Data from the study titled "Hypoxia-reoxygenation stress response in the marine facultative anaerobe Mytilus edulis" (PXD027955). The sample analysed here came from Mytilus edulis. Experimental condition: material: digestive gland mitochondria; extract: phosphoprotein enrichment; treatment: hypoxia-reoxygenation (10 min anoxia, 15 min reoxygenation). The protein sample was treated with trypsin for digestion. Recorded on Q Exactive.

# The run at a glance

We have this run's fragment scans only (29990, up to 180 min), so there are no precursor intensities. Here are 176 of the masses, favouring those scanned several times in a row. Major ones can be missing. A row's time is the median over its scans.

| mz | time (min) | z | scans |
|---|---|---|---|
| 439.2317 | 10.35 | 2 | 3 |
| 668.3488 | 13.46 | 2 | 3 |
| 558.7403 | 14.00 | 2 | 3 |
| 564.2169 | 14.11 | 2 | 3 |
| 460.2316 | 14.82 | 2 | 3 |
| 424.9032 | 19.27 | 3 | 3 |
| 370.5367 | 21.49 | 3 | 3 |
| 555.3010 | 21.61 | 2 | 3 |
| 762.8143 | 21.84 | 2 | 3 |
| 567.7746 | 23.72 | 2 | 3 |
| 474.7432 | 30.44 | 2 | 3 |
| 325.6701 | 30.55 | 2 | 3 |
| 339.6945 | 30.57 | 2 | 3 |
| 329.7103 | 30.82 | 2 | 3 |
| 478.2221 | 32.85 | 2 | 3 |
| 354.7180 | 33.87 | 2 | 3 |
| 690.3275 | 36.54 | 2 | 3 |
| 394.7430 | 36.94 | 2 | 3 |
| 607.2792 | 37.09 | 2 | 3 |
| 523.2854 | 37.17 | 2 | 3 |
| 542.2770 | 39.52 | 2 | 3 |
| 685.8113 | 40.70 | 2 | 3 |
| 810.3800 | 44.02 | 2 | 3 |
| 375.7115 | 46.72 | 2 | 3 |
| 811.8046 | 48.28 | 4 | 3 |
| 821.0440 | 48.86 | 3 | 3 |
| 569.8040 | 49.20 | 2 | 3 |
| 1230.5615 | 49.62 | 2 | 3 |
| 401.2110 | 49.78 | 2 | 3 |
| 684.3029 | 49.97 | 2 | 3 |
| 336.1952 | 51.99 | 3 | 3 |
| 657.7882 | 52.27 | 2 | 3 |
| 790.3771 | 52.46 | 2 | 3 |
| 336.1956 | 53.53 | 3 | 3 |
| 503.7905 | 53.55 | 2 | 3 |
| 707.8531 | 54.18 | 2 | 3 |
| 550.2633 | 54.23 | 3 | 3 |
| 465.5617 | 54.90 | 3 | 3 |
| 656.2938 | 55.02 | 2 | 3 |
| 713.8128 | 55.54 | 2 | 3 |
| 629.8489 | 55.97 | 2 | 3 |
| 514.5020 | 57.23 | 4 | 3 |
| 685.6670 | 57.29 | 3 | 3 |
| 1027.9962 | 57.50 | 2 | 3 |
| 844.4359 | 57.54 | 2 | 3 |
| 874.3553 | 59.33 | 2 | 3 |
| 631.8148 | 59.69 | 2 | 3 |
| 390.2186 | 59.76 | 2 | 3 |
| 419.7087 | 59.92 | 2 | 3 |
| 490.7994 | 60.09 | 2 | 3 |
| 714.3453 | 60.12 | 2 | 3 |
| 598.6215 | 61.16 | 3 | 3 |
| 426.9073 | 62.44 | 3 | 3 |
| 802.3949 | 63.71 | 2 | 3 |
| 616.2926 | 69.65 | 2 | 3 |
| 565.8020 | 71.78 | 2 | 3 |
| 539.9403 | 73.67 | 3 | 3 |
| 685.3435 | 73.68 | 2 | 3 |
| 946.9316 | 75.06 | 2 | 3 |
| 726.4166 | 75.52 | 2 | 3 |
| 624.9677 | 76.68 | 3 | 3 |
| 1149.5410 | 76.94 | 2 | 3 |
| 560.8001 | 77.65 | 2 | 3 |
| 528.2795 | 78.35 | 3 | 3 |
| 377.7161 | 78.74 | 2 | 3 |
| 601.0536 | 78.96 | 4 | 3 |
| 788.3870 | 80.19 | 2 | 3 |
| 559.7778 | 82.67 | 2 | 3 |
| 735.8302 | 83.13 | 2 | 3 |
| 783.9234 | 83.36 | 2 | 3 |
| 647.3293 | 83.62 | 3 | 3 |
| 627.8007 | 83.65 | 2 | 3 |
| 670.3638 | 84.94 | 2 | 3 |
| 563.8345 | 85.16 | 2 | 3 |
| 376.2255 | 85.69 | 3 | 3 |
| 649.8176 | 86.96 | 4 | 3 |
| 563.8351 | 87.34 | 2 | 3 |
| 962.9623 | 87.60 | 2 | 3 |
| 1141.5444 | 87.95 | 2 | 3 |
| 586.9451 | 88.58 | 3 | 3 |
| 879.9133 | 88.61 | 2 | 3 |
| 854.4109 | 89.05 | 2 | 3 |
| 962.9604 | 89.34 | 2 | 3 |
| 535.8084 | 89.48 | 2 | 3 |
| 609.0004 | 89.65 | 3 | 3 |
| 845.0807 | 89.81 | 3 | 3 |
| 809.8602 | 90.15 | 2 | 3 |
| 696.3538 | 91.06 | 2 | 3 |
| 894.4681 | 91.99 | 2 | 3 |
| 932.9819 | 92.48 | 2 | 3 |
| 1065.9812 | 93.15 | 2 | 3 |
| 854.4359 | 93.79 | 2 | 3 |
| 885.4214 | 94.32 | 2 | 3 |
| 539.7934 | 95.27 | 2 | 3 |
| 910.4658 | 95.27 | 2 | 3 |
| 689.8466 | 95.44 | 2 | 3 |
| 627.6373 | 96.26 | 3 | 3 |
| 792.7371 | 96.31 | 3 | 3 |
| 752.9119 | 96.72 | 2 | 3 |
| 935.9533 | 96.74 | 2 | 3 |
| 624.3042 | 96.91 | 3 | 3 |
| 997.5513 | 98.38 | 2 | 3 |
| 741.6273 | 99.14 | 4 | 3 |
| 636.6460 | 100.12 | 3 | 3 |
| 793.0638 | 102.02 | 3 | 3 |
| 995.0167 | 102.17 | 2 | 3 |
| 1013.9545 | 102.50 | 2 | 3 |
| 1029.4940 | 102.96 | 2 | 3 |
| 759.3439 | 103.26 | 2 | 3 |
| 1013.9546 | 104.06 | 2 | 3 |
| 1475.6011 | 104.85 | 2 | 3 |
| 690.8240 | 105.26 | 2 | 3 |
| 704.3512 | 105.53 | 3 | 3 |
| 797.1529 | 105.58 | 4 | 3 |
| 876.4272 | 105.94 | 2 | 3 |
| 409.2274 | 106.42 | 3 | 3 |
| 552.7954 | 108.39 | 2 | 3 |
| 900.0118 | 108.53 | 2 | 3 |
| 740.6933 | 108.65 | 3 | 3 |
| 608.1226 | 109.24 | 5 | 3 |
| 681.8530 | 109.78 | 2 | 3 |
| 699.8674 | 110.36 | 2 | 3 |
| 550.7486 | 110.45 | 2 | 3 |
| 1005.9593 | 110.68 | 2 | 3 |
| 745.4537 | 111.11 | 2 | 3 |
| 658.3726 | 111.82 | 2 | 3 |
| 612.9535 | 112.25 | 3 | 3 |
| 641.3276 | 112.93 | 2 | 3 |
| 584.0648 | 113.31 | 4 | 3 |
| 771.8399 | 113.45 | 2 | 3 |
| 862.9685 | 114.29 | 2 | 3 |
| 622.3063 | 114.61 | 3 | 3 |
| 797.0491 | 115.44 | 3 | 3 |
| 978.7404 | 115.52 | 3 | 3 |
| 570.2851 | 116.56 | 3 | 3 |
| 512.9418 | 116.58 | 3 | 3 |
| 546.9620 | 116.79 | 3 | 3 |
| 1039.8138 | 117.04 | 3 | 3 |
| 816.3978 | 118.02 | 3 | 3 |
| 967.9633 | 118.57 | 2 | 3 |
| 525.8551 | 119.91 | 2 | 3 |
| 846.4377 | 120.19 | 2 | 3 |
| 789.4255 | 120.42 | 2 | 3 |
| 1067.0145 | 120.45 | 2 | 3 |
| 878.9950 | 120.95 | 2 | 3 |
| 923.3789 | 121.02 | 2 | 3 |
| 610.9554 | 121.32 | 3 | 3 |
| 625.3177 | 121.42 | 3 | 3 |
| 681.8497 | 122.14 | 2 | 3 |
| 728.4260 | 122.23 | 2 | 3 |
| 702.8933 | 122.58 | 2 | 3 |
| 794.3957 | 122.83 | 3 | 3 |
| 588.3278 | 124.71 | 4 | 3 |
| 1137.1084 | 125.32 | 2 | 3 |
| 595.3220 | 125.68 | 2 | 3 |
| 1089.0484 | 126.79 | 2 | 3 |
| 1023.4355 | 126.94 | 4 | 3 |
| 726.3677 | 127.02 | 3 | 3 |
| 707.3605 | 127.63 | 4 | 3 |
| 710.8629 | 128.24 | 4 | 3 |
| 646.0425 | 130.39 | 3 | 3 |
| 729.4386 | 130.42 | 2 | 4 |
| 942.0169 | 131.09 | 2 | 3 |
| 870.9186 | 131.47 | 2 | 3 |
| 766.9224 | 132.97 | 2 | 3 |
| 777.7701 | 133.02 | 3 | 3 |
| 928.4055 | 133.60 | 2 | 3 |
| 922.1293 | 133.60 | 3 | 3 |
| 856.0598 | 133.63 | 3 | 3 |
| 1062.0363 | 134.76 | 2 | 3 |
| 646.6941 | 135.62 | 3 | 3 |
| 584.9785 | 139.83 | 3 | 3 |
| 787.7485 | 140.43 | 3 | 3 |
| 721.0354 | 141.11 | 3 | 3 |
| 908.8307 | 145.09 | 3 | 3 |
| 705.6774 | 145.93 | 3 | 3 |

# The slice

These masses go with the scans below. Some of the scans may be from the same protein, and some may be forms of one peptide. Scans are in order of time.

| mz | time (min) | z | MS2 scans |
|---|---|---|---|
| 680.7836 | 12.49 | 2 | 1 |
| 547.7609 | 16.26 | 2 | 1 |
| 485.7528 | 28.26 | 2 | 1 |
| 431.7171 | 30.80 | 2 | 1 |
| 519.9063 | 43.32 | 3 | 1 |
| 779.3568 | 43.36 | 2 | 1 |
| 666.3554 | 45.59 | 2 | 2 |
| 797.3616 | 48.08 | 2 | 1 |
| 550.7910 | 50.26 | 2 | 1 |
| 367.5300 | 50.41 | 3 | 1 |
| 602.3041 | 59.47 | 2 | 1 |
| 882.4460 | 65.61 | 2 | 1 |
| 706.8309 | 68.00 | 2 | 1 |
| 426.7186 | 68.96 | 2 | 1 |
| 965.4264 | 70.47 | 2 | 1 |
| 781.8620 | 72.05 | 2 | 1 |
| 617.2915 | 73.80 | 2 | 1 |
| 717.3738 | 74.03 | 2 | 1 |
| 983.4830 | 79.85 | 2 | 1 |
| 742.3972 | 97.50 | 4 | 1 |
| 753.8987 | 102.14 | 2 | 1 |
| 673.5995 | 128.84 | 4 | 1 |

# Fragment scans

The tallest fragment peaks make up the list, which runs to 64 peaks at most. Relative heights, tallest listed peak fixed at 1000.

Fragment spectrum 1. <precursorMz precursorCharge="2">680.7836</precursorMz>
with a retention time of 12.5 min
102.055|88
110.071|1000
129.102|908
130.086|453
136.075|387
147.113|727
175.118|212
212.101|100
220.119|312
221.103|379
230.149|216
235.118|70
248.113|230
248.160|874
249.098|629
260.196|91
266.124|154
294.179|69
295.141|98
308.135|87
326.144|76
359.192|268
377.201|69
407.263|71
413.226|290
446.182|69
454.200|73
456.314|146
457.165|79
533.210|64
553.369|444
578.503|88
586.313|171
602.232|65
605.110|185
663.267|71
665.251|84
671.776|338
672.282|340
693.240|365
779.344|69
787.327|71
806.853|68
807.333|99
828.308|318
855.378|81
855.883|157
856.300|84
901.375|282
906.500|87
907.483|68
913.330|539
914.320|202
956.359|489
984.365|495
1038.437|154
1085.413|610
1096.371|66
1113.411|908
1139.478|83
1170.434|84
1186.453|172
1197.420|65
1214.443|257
Peptide: RC(cam)ESC(cam)YGAETK 0.99
Source protein: Endoplasmic reticulum-Golgi intermediate compartment protein 3 (MEDL_3341, A0A8S3PXU0)
Peak assignments: imm. E (102.06), y1-H2O (129.10), y1-NH3 (130.09), imm. Y (136.08), y1 (147.11), y2-H2O (230.15), y2 (248.16), y3-H2O (359.19), y3 (377.20), b3 (446.18), b7^2 (457.17), b4 (533.21), a5 (665.25), p-H2O^2 (671.78), p-NH3^2 (672.28), b5 (693.24), a6 (828.31), b6 (856.30), b7 (913.33), b8 (984.37), a9 (1085.41), b9-NH3 (1096.37), b9 (1113.41), y10-H2O (1186.45), b10-NH3 (1197.42), b10 (1214.44)

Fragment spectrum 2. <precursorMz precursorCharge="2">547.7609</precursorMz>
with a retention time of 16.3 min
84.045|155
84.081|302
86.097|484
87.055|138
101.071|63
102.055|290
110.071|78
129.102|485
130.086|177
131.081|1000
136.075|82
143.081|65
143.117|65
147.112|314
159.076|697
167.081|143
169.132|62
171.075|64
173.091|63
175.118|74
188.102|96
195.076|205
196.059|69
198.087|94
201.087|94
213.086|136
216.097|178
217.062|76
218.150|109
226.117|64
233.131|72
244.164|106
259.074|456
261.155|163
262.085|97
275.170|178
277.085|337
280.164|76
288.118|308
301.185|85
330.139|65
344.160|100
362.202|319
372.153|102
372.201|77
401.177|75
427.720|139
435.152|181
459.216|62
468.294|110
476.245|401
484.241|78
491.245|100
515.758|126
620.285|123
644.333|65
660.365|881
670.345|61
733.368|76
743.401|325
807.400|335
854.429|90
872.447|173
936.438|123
Peptide: SAEM(ox)IANSGAK 0.99
Source protein: TOM70 (MEDL_47687, A0A8S3U2T2)
Peak assignments: imm. E-H2O (84.05), imm. K-NH3 (84.08), imm. L/I (86.10), imm. N (87.06), imm. E (102.06), y1-H2O (129.10), y1-NH3 (130.09), a2 (131.08), y1 (147.11), b2 (159.08), int. AE-CO (173.09), int. SGA-H2O (198.09), int. AE (201.09), int. SGA (216.10), y2 (218.15), int. EM(ox)-H2O (259.07), y3 (275.17), int. EM(ox) (277.09), b3 (288.12), int. ANSG (330.14), y4 (362.20), b4 (435.15), y5-NH3 (459.22), y5 (476.25), b5-CH4SO (484.24), p-CH4SO^2 (515.76), y7 (660.37), y8-CH4SO (743.40), y8 (807.40), y9-CH4SO (872.45), y9 (936.44)

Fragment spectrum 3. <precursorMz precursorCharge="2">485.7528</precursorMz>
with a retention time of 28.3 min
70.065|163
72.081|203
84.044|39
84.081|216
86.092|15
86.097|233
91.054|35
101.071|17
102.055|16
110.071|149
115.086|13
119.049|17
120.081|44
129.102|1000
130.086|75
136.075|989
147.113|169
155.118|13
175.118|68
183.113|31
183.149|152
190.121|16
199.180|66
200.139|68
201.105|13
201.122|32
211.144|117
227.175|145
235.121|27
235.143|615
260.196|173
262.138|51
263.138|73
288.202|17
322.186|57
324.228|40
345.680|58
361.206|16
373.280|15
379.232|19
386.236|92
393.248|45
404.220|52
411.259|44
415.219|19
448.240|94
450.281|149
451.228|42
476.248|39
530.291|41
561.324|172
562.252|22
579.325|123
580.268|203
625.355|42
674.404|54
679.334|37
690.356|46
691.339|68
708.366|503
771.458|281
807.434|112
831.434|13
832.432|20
Peptide: unidentified

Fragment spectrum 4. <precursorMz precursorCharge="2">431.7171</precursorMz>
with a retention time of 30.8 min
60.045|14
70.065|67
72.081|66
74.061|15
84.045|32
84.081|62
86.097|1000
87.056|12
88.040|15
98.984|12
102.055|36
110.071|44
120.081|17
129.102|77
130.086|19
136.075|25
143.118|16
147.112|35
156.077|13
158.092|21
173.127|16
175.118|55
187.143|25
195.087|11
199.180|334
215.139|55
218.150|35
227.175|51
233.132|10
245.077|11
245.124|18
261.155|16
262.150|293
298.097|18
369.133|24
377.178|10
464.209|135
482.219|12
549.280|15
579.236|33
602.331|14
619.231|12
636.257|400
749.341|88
Peptide: LLGDSDSR 0.99
Source protein: SPTA (MEDL_68699, A0A8S3VPR9)
Peak assignments: imm. S (60.05), imm. L/I (86.10), imm. D (88.04), y1-NH3 (158.09), y1 (175.12), a2 (199.18), b2 (227.18), y2-NH3 (245.12), y2 (262.15), y3 (377.18), y4 (464.21), y5 (579.24), y6-NH3 (619.23), y6 (636.26), y7 (749.34)

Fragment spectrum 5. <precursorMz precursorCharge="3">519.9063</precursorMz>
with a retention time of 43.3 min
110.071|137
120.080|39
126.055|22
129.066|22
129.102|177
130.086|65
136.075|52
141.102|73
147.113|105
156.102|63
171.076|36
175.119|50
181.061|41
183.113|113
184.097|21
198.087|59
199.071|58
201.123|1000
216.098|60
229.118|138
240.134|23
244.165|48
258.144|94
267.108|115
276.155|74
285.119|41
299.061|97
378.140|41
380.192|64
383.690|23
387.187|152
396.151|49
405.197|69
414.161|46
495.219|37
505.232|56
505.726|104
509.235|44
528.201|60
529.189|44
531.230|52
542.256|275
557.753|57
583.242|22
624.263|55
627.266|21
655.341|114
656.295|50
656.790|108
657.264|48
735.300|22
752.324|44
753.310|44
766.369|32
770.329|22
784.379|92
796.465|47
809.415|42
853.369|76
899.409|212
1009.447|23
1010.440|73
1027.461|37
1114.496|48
Peptide: DLQSSQDELHEEK 0.99
Source protein: Leucine-rich repeat flightless-interacting protein 2 (MEDL_53540, A0A8S3U5X9)
Peak assignments: imm. H (110.07), y1-H2O (129.10), y1-NH3 (130.09), y1 (147.11), int. QS-H2O (198.09), a2 (201.12), int. QS (216.10), b2 (229.12), y2-H2O (258.14), int. HE (267.11), y2 (276.16), int. HEE-H2O (378.14), int. ELH (380.19), y6-H2O^2 (383.69), y3-H2O (387.19), int. HEE (396.15), y3 (405.20), int. DELH (495.22), y8-H2O^2 (505.23), y8-NH3^2 (505.73), int. ELHE (509.24), y4 (542.26), y9^2 (557.75), y5 (655.34), y11-H2O^2 (656.30), y11-NH3^2 (656.79), y6-H2O (766.37), y6 (784.38), y7 (899.41), y8-H2O (1009.45), y8-NH3 (1010.44), y8 (1027.46), y9 (1114.50)

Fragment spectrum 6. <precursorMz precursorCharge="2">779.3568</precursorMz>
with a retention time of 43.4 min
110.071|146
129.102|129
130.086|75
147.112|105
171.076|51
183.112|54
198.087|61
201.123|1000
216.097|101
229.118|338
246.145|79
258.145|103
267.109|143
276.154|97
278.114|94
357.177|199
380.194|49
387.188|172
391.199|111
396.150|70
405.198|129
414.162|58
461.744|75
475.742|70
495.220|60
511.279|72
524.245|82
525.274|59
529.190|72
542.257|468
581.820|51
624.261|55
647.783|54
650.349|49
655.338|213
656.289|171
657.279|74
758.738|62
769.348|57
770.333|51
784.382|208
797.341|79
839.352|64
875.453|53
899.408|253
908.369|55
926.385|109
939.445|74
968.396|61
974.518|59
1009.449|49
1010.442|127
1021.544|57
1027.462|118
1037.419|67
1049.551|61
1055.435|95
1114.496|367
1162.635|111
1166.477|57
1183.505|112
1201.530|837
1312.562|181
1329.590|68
Same neutral mass as scan 5, at another charge and at about the same time. Shared peaks include that scan's y2, y3, y4, y5, y6, y7, y8 and y9.
Peptide: DLQSSQDELHEEK 0.99
Source protein: Leucine-rich repeat flightless-interacting protein 2 (MEDL_53540, A0A8S3U5X9)
Peak assignments: imm. H (110.07), y1-H2O (129.10), y1-NH3 (130.09), y1 (147.11), int. QS-H2O (198.09), a2 (201.12), int. QS (216.10), b2 (229.12), y2-H2O (258.15), int. HE (267.11), y2 (276.15), b3 (357.18), int. ELH (380.19), y3-H2O (387.19), int. HEE (396.15), y3 (405.20), int. DELH (495.22), y4-H2O (524.25), y4 (542.26), y5 (655.34), y11-H2O^2 (656.29), y6 (784.38), y7 (899.41), y8-H2O (1009.45), y8-NH3 (1010.44), y8 (1027.46), y9 (1114.50), y10 (1201.53), y11-NH3 (1312.56), y11 (1329.59)

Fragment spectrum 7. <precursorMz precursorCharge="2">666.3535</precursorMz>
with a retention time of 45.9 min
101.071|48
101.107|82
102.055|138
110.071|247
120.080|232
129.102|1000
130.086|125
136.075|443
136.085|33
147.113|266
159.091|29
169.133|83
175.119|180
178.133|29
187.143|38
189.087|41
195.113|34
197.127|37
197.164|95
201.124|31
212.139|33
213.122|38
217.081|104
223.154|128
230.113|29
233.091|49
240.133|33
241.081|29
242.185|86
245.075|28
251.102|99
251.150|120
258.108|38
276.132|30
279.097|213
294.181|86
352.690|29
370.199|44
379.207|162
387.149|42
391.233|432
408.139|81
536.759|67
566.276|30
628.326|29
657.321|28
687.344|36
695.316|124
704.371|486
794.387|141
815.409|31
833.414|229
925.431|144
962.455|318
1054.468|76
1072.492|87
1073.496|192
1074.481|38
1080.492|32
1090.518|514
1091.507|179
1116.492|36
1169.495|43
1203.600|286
Peptide: KIQEEPVEGFR 0.99
Source protein: UBE2R (MEDL_13984, A0A8S3QU54)
Peak assignments: imm. Q (101.07), a1 (101.11), imm. E (102.06), imm. F (120.08), y1 (175.12), b2 (242.19), y6^2 (352.69), y3 (379.21), int. QEE (387.15), y9-H2O^2 (536.76), b5 (628.33), y6-NH3 (687.34), y6 (704.37), y7-H2O (815.41), y7 (833.41), y8 (962.46), y9-H2O (1072.49), y9-NH3 (1073.50), y9 (1090.52), y10 (1203.60)
Likely co-fragmented peptide: YDEMVEC(cam)MKK/2 at m/z 666.78, with y1 (147.11), b2 (279.10), b3 (408.14), y4 (566.28), y5 (695.32), y6 (794.39), y7 (925.43), y8 (1054.47), y9 (1169.50)

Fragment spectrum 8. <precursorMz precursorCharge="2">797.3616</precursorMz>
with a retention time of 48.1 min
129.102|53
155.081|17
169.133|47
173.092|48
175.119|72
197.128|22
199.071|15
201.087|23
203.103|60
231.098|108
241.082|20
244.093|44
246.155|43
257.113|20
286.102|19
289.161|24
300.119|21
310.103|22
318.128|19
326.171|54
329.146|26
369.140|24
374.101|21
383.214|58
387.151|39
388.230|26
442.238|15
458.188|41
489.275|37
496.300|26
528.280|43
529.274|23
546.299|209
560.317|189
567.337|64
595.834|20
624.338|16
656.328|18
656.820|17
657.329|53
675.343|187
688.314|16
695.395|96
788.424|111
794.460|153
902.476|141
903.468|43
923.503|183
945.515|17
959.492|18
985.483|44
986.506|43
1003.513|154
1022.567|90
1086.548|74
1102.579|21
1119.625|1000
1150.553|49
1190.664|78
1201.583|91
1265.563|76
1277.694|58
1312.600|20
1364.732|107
Peptide: AEQDM(ox)TNLEGTVNR 0.99
Source protein: Leucine-rich repeat flightless-interacting protein 2 (MEDL_53540, A0A8S3U5X9)
Peak assignments: a2 (173.09), y1 (175.12), b2 (201.09), y2 (289.16), b3 (329.15), y3 (388.23), y4 (489.28), y5-NH3 (529.27), y5 (546.30), y6-H2O (657.33), y6 (675.34), y12-H2O^2 (688.31), y7 (788.42), y8 (902.48), y9 (1003.51), y10-CH4SO (1086.55), y10 (1150.55), y11-CH4SO (1201.58), y11 (1265.56)

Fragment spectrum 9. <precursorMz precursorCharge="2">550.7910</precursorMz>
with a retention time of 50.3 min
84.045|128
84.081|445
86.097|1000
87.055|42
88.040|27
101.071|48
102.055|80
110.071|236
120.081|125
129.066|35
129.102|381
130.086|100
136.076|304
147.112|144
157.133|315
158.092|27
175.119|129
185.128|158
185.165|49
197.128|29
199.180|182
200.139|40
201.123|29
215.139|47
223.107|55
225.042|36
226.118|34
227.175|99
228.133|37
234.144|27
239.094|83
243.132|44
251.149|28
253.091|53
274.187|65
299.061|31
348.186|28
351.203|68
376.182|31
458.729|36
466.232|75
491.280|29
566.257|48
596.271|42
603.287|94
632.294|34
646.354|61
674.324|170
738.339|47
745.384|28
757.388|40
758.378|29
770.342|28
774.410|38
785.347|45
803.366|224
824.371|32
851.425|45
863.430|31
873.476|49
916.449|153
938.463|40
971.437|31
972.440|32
Peptide: ALIEAHDGFK 0.99
Source protein: SPTA (MEDL_68699, A0A8S3VPR9)
Peak assignments: imm. E-H2O (84.05), imm. K-NH3 (84.08), imm. L/I (86.10), imm. D (88.04), imm. E (102.06), imm. H (110.07), imm. F (120.08), y1-H2O (129.10), y1-NH3 (130.09), y1 (147.11), a2 (157.13), b2 (185.13), int. LI-CO (199.18), int. IE-CO (215.14), int. LI (227.18), int. IE (243.13), int. HD (253.09), y3 (351.20), y8^2 (458.73), y4 (466.23), y5 (603.29), y6 (674.32), y7 (803.37), y8 (916.45)

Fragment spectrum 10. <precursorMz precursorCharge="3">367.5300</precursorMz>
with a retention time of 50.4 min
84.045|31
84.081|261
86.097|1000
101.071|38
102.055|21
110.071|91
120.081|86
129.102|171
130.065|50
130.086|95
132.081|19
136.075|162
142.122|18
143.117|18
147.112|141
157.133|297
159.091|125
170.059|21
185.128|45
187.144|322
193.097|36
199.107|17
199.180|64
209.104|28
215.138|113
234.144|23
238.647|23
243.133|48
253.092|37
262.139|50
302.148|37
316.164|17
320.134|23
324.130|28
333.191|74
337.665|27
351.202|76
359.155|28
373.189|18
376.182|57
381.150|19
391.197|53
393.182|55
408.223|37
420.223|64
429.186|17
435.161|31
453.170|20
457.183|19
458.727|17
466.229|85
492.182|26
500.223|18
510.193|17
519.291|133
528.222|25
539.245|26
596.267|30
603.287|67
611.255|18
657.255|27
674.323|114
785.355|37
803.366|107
Same neutral mass as scan 9, at another charge and at about the same time. Shared peaks include that scan's b2, y1, y3, y4, y5, y6, y7 and y8^2.
Peptide: ALIEAHDGFK 0.99
Source protein: SPTA (MEDL_68699, A0A8S3VPR9)
Peak assignments: imm. E-H2O (84.05), imm. K-NH3 (84.08), imm. L/I (86.10), imm. E (102.06), imm. H (110.07), imm. F (120.08), y1-H2O (129.10), y1-NH3 (130.09), y1 (147.11), a2 (157.13), b2 (185.13), int. AH (209.10), int. IE-CO (215.14), int. IE (243.13), int. HD (253.09), y5^2 (302.15), int. AHD (324.13), y3-H2O (333.19), y6^2 (337.67), y3 (351.20), int. AHDG (381.15), y7-H2O^2 (393.18), int. EAHD (453.17), int. HDGF (457.18), y8^2 (458.73), y4 (466.23), y5 (603.29), y6 (674.32), y7-H2O (785.36), y7 (803.37)
Likely co-fragmented peptide: KFDIGYNDK/3 at m/z 367.19, with y2 (262.14), y3 (376.18), b3 (391.20), y4 (539.25), y5 (596.27)

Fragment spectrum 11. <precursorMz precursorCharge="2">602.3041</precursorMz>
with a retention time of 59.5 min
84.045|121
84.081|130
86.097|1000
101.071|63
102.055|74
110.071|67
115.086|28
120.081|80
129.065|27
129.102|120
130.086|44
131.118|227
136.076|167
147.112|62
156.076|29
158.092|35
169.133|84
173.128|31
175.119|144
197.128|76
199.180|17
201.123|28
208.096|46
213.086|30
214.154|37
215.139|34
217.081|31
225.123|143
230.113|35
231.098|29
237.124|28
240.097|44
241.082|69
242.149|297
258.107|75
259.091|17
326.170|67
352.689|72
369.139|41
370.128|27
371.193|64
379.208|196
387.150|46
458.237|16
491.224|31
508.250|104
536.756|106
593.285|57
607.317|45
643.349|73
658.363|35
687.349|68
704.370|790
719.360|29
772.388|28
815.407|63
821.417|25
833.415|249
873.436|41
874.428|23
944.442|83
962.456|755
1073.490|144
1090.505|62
Against scan 7, this peptide measures about 128.10 Da lighter. The peaks in common include that scan's y1, y3, y6, y6^2, y7, y8 and y9.
Peptide: IQEEPVEGFR 0.99
Source protein: UBE2R (MEDL_13984, A0A8S3QU54)
Peak assignments: imm. E-H2O (84.05), imm. L/I (86.10), imm. Q (101.07), imm. E (102.06), imm. F (120.08), y1-NH3 (158.09), int. PV-CO (169.13), y1 (175.12), int. PV (197.13), a2 (214.15), b2-NH3 (225.12), int. QE-CO (230.11), int. EE-CO (231.10), int. QE-H2O (240.10), int. EE-H2O (241.08), b2 (242.15), int. QE (258.11), int. EE (259.09), int. EPV (326.17), y6^2 (352.69), int. QEE-H2O (369.14), b3 (371.19), y3 (379.21), int. QEE (387.15), y4-NH3 (491.22), y4 (508.25), y9-H2O^2 (536.76), y5 (607.32), y6-NH3 (687.35), y6 (704.37), y7-H2O (815.41), y7 (833.42), y8-H2O (944.44), y8 (962.46), y9-NH3 (1073.49), y9 (1090.51)

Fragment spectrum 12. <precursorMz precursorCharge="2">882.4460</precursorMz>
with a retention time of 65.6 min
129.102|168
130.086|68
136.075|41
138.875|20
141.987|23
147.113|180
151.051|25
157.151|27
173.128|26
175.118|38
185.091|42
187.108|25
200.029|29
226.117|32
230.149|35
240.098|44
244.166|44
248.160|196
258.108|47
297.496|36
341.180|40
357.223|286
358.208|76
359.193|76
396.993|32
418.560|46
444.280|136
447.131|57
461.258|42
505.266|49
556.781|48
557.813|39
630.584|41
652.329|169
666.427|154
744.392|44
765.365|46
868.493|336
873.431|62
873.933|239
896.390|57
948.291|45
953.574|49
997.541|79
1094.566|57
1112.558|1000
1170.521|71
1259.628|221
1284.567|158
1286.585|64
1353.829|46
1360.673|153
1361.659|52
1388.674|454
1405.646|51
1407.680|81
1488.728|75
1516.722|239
Peptide: TVRPLVSDEDFEQTK 0.99
Source protein: NADH dehydrogenase [ubiquinone] iron-sulfur protein 4, mitochondrial (MEDL_4373, A0A8S3Q3B8)
Peak assignments: y1-H2O (129.10), y1-NH3 (130.09), y1 (147.11), a2 (173.13), int. VS (187.11), y2-H2O (230.15), int. EQ-H2O (240.10), y2 (248.16), int. EQ (258.11), b3 (357.22), y3-H2O (358.21), y3-NH3 (359.19), y4 (505.27), b10^2 (556.78), y5 (652.33), b6 (666.43), b8 (868.49), p-H2O^2 (873.43), p-NH3^2 (873.93), y7 (896.39), b9 (997.54), b10 (1112.56), b11 (1259.63), a12 (1360.67), b12 (1388.67), y12 (1407.68), a13 (1488.73), b13 (1516.72)

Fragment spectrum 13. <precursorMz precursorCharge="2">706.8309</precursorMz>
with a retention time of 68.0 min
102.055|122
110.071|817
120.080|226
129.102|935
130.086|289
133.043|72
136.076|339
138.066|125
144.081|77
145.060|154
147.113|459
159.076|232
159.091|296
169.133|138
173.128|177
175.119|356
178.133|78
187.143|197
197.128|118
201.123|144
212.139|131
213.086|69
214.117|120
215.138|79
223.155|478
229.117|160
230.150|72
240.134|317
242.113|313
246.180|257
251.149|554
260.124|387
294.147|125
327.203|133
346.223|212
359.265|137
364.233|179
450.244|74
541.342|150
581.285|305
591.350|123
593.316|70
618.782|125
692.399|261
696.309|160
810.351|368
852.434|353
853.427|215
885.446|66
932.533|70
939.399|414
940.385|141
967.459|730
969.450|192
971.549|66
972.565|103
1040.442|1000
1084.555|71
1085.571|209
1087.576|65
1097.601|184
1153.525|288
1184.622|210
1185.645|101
Peptide: TGTLTENDMQFR 0.99
Source protein: Phospholipid-transporting ATPase (MEDL_37742, A0A8S3SYD0)
Peak assignments: imm. E (102.06), imm. F (120.08), b2 (159.08), y1 (175.12), b3-H2O (242.11), b3 (260.12), y3 (450.24), y4 (581.29), y10-H2O^2 (618.78), y5 (696.31), y6 (810.35), y7 (939.40), y8 (1040.44), y9 (1153.53)

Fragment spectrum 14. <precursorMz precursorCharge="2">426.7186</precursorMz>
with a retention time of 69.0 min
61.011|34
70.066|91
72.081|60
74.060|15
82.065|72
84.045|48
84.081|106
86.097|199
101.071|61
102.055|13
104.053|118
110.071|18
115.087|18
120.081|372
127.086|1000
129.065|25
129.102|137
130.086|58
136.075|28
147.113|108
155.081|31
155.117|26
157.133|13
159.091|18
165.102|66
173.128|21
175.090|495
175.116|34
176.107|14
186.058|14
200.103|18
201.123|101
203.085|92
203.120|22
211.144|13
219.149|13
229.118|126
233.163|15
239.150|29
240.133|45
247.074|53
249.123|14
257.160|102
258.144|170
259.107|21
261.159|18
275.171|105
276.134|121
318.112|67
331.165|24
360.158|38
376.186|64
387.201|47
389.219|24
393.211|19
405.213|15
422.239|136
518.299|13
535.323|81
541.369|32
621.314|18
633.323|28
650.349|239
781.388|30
Peptide: AMDLFQK 0.99
Source protein: TOM70 (MEDL_47687, A0A8S3U2T2)
Peak assignments: imm. Q-NH3 (84.05), imm. K-NH3 (84.08), imm. L/I (86.10), imm. Q (101.07), imm. M (104.05), imm. F (120.08), y1-H2O (129.10), y1-NH3 (130.09), y1 (147.11), a2 (175.09), int. DL-CO (201.12), b2 (203.09), int. DL (229.12), int. LF-CO (233.16), int. MD (247.07), y2-H2O (257.16), y2-NH3 (258.14), int. LF (261.16), y2 (275.17), int. FQ (276.13), b3 (318.11), int. MDL (360.16), int. DLF (376.19), int. LFQ (389.22), y3-NH3 (405.21), y3 (422.24), y4-NH3 (518.30), y4 (535.32), y5-NH3 (633.32), y5 (650.35), y6 (781.39)

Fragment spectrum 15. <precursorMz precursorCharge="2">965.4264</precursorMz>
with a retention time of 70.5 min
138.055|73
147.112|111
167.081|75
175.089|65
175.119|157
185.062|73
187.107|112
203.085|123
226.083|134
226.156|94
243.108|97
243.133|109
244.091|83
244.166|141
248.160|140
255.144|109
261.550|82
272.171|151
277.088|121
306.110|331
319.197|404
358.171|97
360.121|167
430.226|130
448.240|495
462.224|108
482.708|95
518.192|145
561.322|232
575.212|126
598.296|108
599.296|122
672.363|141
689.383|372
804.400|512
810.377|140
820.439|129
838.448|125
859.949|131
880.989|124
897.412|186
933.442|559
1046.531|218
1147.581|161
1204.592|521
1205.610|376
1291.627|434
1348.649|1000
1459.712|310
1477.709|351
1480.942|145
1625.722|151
Peptide: SAM(ox)M(ox)EGSGTLEDQLEATK 0.99
Source protein: SPTA (MEDL_68699, A0A8S3VPR9)
Peak assignments: y1 (147.11), int. LE (243.13), int. DQ (244.09), y2 (248.16), b3 (306.11), y3 (319.20), y4-H2O (430.23), y4 (448.24), b5-CH4SO (518.19), y5 (561.32), b6-CH4SO (575.21), y6-NH3 (672.36), y6 (689.38), y7 (804.40), y8 (933.44), y9 (1046.53), y10 (1147.58), y11 (1204.59), y12 (1291.63), y13 (1348.65), y14-H2O (1459.71), y14 (1477.71)

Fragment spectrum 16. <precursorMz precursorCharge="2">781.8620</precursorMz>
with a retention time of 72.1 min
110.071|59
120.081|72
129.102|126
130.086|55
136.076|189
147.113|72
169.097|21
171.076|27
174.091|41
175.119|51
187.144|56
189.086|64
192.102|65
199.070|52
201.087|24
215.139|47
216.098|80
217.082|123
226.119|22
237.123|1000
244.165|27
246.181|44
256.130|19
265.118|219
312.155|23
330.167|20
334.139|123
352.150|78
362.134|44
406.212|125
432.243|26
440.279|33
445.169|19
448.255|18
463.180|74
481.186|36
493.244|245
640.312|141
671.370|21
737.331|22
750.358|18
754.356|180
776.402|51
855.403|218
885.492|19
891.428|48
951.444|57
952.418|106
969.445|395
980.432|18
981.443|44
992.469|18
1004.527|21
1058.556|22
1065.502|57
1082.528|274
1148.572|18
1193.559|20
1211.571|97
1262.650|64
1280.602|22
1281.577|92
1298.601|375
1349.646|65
Peptide: TYSELNTNFSC(cam)VK 0.99
Source protein: Leucine-rich repeat flightless-interacting protein 2 (MEDL_53540, A0A8S3U5X9)
Peak assignments: imm. F (120.08), y1-H2O (129.10), y1-NH3 (130.09), imm. Y (136.08), y1 (147.11), int. SE-CO (189.09), int. SE-H2O (199.07), int. NT (216.10), int. SE (217.08), a2 (237.12), y2 (246.18), b2 (265.12), int. SEL-H2O (312.16), int. SEL (330.17), b3-H2O (334.14), b3 (352.15), y3 (406.21), b4-H2O (463.18), y4 (493.24), y5 (640.31), y6-NH3 (737.33), y6 (754.36), y7 (855.40), y8-NH3 (952.42), y8 (969.45), y9-NH3 (1065.50), y9 (1082.53), y10-H2O (1193.56), y10 (1211.57), y11-H2O (1280.60), y11-NH3 (1281.58), y11 (1298.60)

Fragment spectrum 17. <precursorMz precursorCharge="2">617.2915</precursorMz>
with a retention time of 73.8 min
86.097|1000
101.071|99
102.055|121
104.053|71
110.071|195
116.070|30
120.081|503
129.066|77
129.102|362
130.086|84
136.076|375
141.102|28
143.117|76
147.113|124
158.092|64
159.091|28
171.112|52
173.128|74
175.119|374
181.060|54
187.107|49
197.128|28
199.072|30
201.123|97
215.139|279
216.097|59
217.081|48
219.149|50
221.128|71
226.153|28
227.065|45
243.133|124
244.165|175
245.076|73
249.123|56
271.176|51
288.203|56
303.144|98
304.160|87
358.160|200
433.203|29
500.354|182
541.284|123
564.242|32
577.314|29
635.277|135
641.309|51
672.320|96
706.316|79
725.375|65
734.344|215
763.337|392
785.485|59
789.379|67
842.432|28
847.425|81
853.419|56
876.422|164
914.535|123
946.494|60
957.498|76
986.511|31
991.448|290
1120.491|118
Peptide: IEDLGAAMEER 0.99
Source protein: SPTA (MEDL_68699, A0A8S3VPR9)
Peak assignments: imm. L/I (86.10), int. GA-CO (101.07), imm. E (102.06), imm. M (104.05), int. GA (129.07), int. LG-CO (143.12), y1-NH3 (158.09), int. LG (171.11), y1 (175.12), a2 (215.14), int. ED-CO (217.08), int. ED-H2O (227.07), b2 (243.13), int. ED (245.08), y2 (304.16), b3 (358.16), y3 (433.20), y4 (564.24), y5 (635.28), y6 (706.32), y7 (763.34), y8 (876.42), y9 (991.45), y10 (1120.49)

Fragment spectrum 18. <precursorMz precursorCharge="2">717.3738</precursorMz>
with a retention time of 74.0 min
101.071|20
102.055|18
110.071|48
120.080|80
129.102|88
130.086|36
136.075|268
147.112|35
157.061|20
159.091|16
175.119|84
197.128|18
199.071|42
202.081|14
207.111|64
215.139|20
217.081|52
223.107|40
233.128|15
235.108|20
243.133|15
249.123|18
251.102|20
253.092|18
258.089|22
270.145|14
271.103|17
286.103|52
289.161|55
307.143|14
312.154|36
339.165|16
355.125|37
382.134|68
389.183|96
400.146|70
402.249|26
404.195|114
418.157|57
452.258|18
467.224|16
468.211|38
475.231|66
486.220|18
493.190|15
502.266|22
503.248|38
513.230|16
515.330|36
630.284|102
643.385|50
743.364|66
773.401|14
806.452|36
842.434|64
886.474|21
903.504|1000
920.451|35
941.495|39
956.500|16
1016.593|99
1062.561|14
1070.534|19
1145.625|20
Peptide: GGSSEIPYQIVQR 0.99
Source protein: RETSAT (MEDL_20503, A0A8S3RM98)
Peak assignments: imm. Q (101.07), imm. E (102.06), imm. Y (136.08), y1 (175.12), int. SE-H2O (199.07), b3 (202.08), int. EI-CO (215.14), int. SE (217.08), int. EI (243.13), b4-H2O (271.10), int. PYQ (389.18), b5-H2O (400.15), y3 (402.25), b5 (418.16), y7^2 (452.26), int. IPYQ (502.27), int. EIPY (503.25), b6-H2O (513.23), y4 (515.33), y5 (643.39), y6 (806.45), y7-NH3 (886.47), y7 (903.50), y8 (1016.59), y9 (1145.63)

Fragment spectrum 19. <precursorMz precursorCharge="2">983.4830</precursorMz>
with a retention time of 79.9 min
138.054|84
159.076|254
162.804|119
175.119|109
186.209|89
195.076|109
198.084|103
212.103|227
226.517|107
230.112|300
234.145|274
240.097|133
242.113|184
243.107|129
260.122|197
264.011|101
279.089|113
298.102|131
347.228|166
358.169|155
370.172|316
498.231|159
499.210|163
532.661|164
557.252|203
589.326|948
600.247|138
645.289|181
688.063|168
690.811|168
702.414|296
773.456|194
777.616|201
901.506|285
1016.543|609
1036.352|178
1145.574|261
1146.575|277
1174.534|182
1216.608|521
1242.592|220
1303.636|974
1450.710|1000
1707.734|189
Peptide: SATQQFSAEDQALNQISK 0.99
Source protein: Leucine-rich repeat flightless-interacting protein 2 (MEDL_53540, A0A8S3U5X9)
Peak assignments: b2 (159.08), int. TQ-H2O (212.10), int. TQ (230.11), y2 (234.15), b3-H2O (242.11), int. NQ (243.11), b3 (260.12), y3 (347.23), int. TQQ (358.17), b4-H2O (370.17), b5-H2O (498.23), b5-NH3 (499.21), y5 (589.33), b6-H2O (645.29), y6 (702.41), y7 (773.46), y8 (901.51), y9 (1016.54), y10 (1145.57), y10 13C (1146.58), y11 (1216.61), y12 (1303.64), y13 (1450.71)

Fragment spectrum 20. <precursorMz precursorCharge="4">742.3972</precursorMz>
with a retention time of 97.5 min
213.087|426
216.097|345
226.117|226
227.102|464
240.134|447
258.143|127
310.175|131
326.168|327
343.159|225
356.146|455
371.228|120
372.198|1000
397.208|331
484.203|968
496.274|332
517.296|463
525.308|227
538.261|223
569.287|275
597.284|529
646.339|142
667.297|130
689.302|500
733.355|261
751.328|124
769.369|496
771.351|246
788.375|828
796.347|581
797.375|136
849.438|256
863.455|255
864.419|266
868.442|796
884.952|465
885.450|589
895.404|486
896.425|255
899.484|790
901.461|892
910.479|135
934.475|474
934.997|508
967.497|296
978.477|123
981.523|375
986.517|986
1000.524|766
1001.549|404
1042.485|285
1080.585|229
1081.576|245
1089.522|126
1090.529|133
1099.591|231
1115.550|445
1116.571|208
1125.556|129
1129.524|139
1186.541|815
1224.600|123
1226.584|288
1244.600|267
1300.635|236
Peptide: TSEKNEVIVDEKPDLAVLSGVPEEQIK 0.99
Source protein: NADH dehydrogenase [ubiquinone] iron-sulfur protein 4, mitochondrial (MEDL_4373, A0A8S3Q3B8)
Peak assignments: int. LSG-H2O (240.13), int. LSG (258.14), int. PDL (326.17), int. NEV (343.16), int. PEE (356.15), y3-NH3 (371.23), y6^2 (372.20), int. PDLA (397.21), int. PEEQ (484.20), int. PDLAV (496.27), y4 (517.30), int. PEEQI (597.28), y5 (646.34), b6 (689.30), b7-NH3 (771.35), b7 (788.38), b15^2 (849.44), b16^2 (884.95), b16^2 13C (885.45), y8 (899.48), b8 (901.46), b17^2 (934.48), y9 (986.52), b9 (1000.52), y10-H2O (1081.58), y10 (1099.59), b10 (1115.55), b11-H2O (1226.58), b11 (1244.60)

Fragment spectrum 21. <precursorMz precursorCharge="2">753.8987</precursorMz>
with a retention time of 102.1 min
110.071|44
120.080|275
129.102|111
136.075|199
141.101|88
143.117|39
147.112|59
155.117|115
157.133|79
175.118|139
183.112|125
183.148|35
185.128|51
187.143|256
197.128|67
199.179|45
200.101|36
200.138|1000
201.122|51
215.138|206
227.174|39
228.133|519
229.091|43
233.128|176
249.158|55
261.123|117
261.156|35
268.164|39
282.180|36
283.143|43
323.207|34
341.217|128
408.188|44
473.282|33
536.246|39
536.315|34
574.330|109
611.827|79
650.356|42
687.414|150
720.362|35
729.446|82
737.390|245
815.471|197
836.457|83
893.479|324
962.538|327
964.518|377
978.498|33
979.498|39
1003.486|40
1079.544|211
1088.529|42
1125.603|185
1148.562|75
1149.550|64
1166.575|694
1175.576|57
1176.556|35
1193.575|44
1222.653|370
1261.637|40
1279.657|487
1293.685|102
Peptide: NIISDAGVSNTFLR 0.99
Source protein: RETSAT (MEDL_20503, A0A8S3RM98)
Peak assignments: imm. F (120.08), y1 (175.12), int. IS-H2O (183.11), int. II-CO (199.18), a2 (200.14), int. IS (201.12), int. II (227.17), b2 (228.13), int. FL (261.16), b3-H2O (323.21), b3 (341.22), y4 (536.32), y5 (650.36), y6-NH3 (720.36), y6 (737.39), y7 (836.46), y8 (893.48), y9 (964.52), y10 (1079.54), y11-H2O (1148.56), y11-NH3 (1149.55), y11 (1166.58), y12-H2O (1261.64), y12 (1279.66)

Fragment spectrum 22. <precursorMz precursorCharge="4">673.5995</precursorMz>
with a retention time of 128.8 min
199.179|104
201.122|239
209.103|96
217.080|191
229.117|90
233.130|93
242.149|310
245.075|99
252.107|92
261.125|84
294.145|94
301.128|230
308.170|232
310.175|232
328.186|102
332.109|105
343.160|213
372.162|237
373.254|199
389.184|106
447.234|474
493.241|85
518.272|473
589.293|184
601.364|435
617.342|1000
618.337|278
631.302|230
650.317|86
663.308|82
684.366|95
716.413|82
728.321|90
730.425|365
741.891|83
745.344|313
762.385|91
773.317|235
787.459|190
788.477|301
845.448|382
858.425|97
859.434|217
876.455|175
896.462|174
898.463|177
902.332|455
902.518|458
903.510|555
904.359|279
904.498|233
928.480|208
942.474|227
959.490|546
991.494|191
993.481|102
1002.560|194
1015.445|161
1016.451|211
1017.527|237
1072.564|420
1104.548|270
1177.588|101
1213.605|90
Peptide: LQM(ox)LENIFDKNSAVLNDIVAHYK 0.75; alternatively another sequence or form 0.25
Peak assignments: b2 (242.15), int. VAH (308.17), y2 (310.18), int. DIV (328.19), int. LND (343.16), b3-NH3 (372.16), b3 (389.18), y3 (447.23), y4 (518.27), y5 (617.34), b5 (631.30), b6-NH3 (728.32), y6 (730.43), b6 (745.34), y7 (845.45), b7 (858.43), y8-NH3 (942.47), y8 (959.49), y9 (1072.56)

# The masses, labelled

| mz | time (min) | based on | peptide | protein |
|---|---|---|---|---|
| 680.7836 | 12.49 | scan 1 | RC(cam)ESC(cam)YGAETK | Endoplasmic reticulum-Golgi intermediate compartment protein 3 (A0A8S3PXU0) |
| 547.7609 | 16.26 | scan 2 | SAEM(ox)IANSGAK | TOM70 (A0A8S3U2T2) |
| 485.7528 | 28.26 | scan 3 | unassigned | - |
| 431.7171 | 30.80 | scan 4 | LLGDSDSR | SPTA (A0A8S3VPR9) |
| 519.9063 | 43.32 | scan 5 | DLQSSQDELHEEK | Leucine-rich repeat flightless-interacting protein 2 (A0A8S3U5X9) |
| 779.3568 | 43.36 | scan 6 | DLQSSQDELHEEK | Leucine-rich repeat flightless-interacting protein 2 (A0A8S3U5X9) |
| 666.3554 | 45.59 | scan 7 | KIQEEPVEGFR | UBE2R (A0A8S3QU54) |
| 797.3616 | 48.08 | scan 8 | AEQDM(ox)TNLEGTVNR | Leucine-rich repeat flightless-interacting protein 2 (A0A8S3U5X9) |
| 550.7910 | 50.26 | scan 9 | ALIEAHDGFK | SPTA (A0A8S3VPR9) |
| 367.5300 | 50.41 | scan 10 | ALIEAHDGFK | SPTA (A0A8S3VPR9) |
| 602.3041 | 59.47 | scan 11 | IQEEPVEGFR | UBE2R (A0A8S3QU54) |
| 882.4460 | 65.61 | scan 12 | TVRPLVSDEDFEQTK | NADH dehydrogenase [ubiquinone] iron-sulfur protein 4, mitochondrial (A0A8S3Q3B8) |
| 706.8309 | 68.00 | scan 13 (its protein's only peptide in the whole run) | TGTLTENDMQFR | Phospholipid-transporting ATPase (A0A8S3SYD0) (rests on one peptide) |
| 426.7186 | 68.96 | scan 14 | AMDLFQK | TOM70 (A0A8S3U2T2) |
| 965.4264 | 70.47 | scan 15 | SAM(ox)M(ox)EGSGTLEDQLEATK | SPTA (A0A8S3VPR9) |
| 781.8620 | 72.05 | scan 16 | TYSELNTNFSC(cam)VK | Leucine-rich repeat flightless-interacting protein 2 (A0A8S3U5X9) |
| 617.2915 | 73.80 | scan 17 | IEDLGAAMEER | SPTA (A0A8S3VPR9) |
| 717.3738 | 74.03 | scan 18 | GGSSEIPYQIVQR | RETSAT (A0A8S3RM98) |
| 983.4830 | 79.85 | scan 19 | SATQQFSAEDQALNQISK | Leucine-rich repeat flightless-interacting protein 2 (A0A8S3U5X9) |
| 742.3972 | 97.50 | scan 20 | TSEKNEVIVDEKPDLAVLSGVPEEQIK | NADH dehydrogenase [ubiquinone] iron-sulfur protein 4, mitochondrial (A0A8S3Q3B8) |
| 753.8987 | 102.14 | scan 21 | NIISDAGVSNTFLR | RETSAT (A0A8S3RM98) |
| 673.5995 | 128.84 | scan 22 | LQM(ox)LENIFDKNSAVLNDIVAHYK (uncertain) | - |

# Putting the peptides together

- Scans 2 and 14: 2 peptides of TOM70 (MEDL_47687, A0A8S3U2T2). These scans cover residues 245-255 and 365-371 of its 415 residues.
- Scans 4, 9, 10, 15 and 17: 4 peptides of SPTA (MEDL_68699, A0A8S3VPR9). These scans cover residues 132-139, 192-201, 275-292 and 308-318 of its 515 residues.
- Scans 5, 6, 8, 16 and 19: 4 peptides of Leucine-rich repeat flightless-interacting protein 2 (MEDL_53540, A0A8S3U5X9). These scans cover residues 10-27, 169-181, 259-271 and 311-324 of its 391 residues.
- Scans 7 and 11: 2 peptides of UBE2R (MEDL_13984, A0A8S3QU54). These scans cover residues 19-29 of its 239 residues.
- Scans 12 and 20: 2 peptides of NADH dehydrogenase [ubiquinone] iron-sulfur protein 4, mitochondrial (MEDL_4373, A0A8S3Q3B8). These scans cover residues 54-68 and 97-123 of its 198 residues.
- Scans 18 and 21: 2 peptides of RETSAT (MEDL_20503, A0A8S3RM98). These scans cover residues 374-386 and 429-442 of its 721 residues.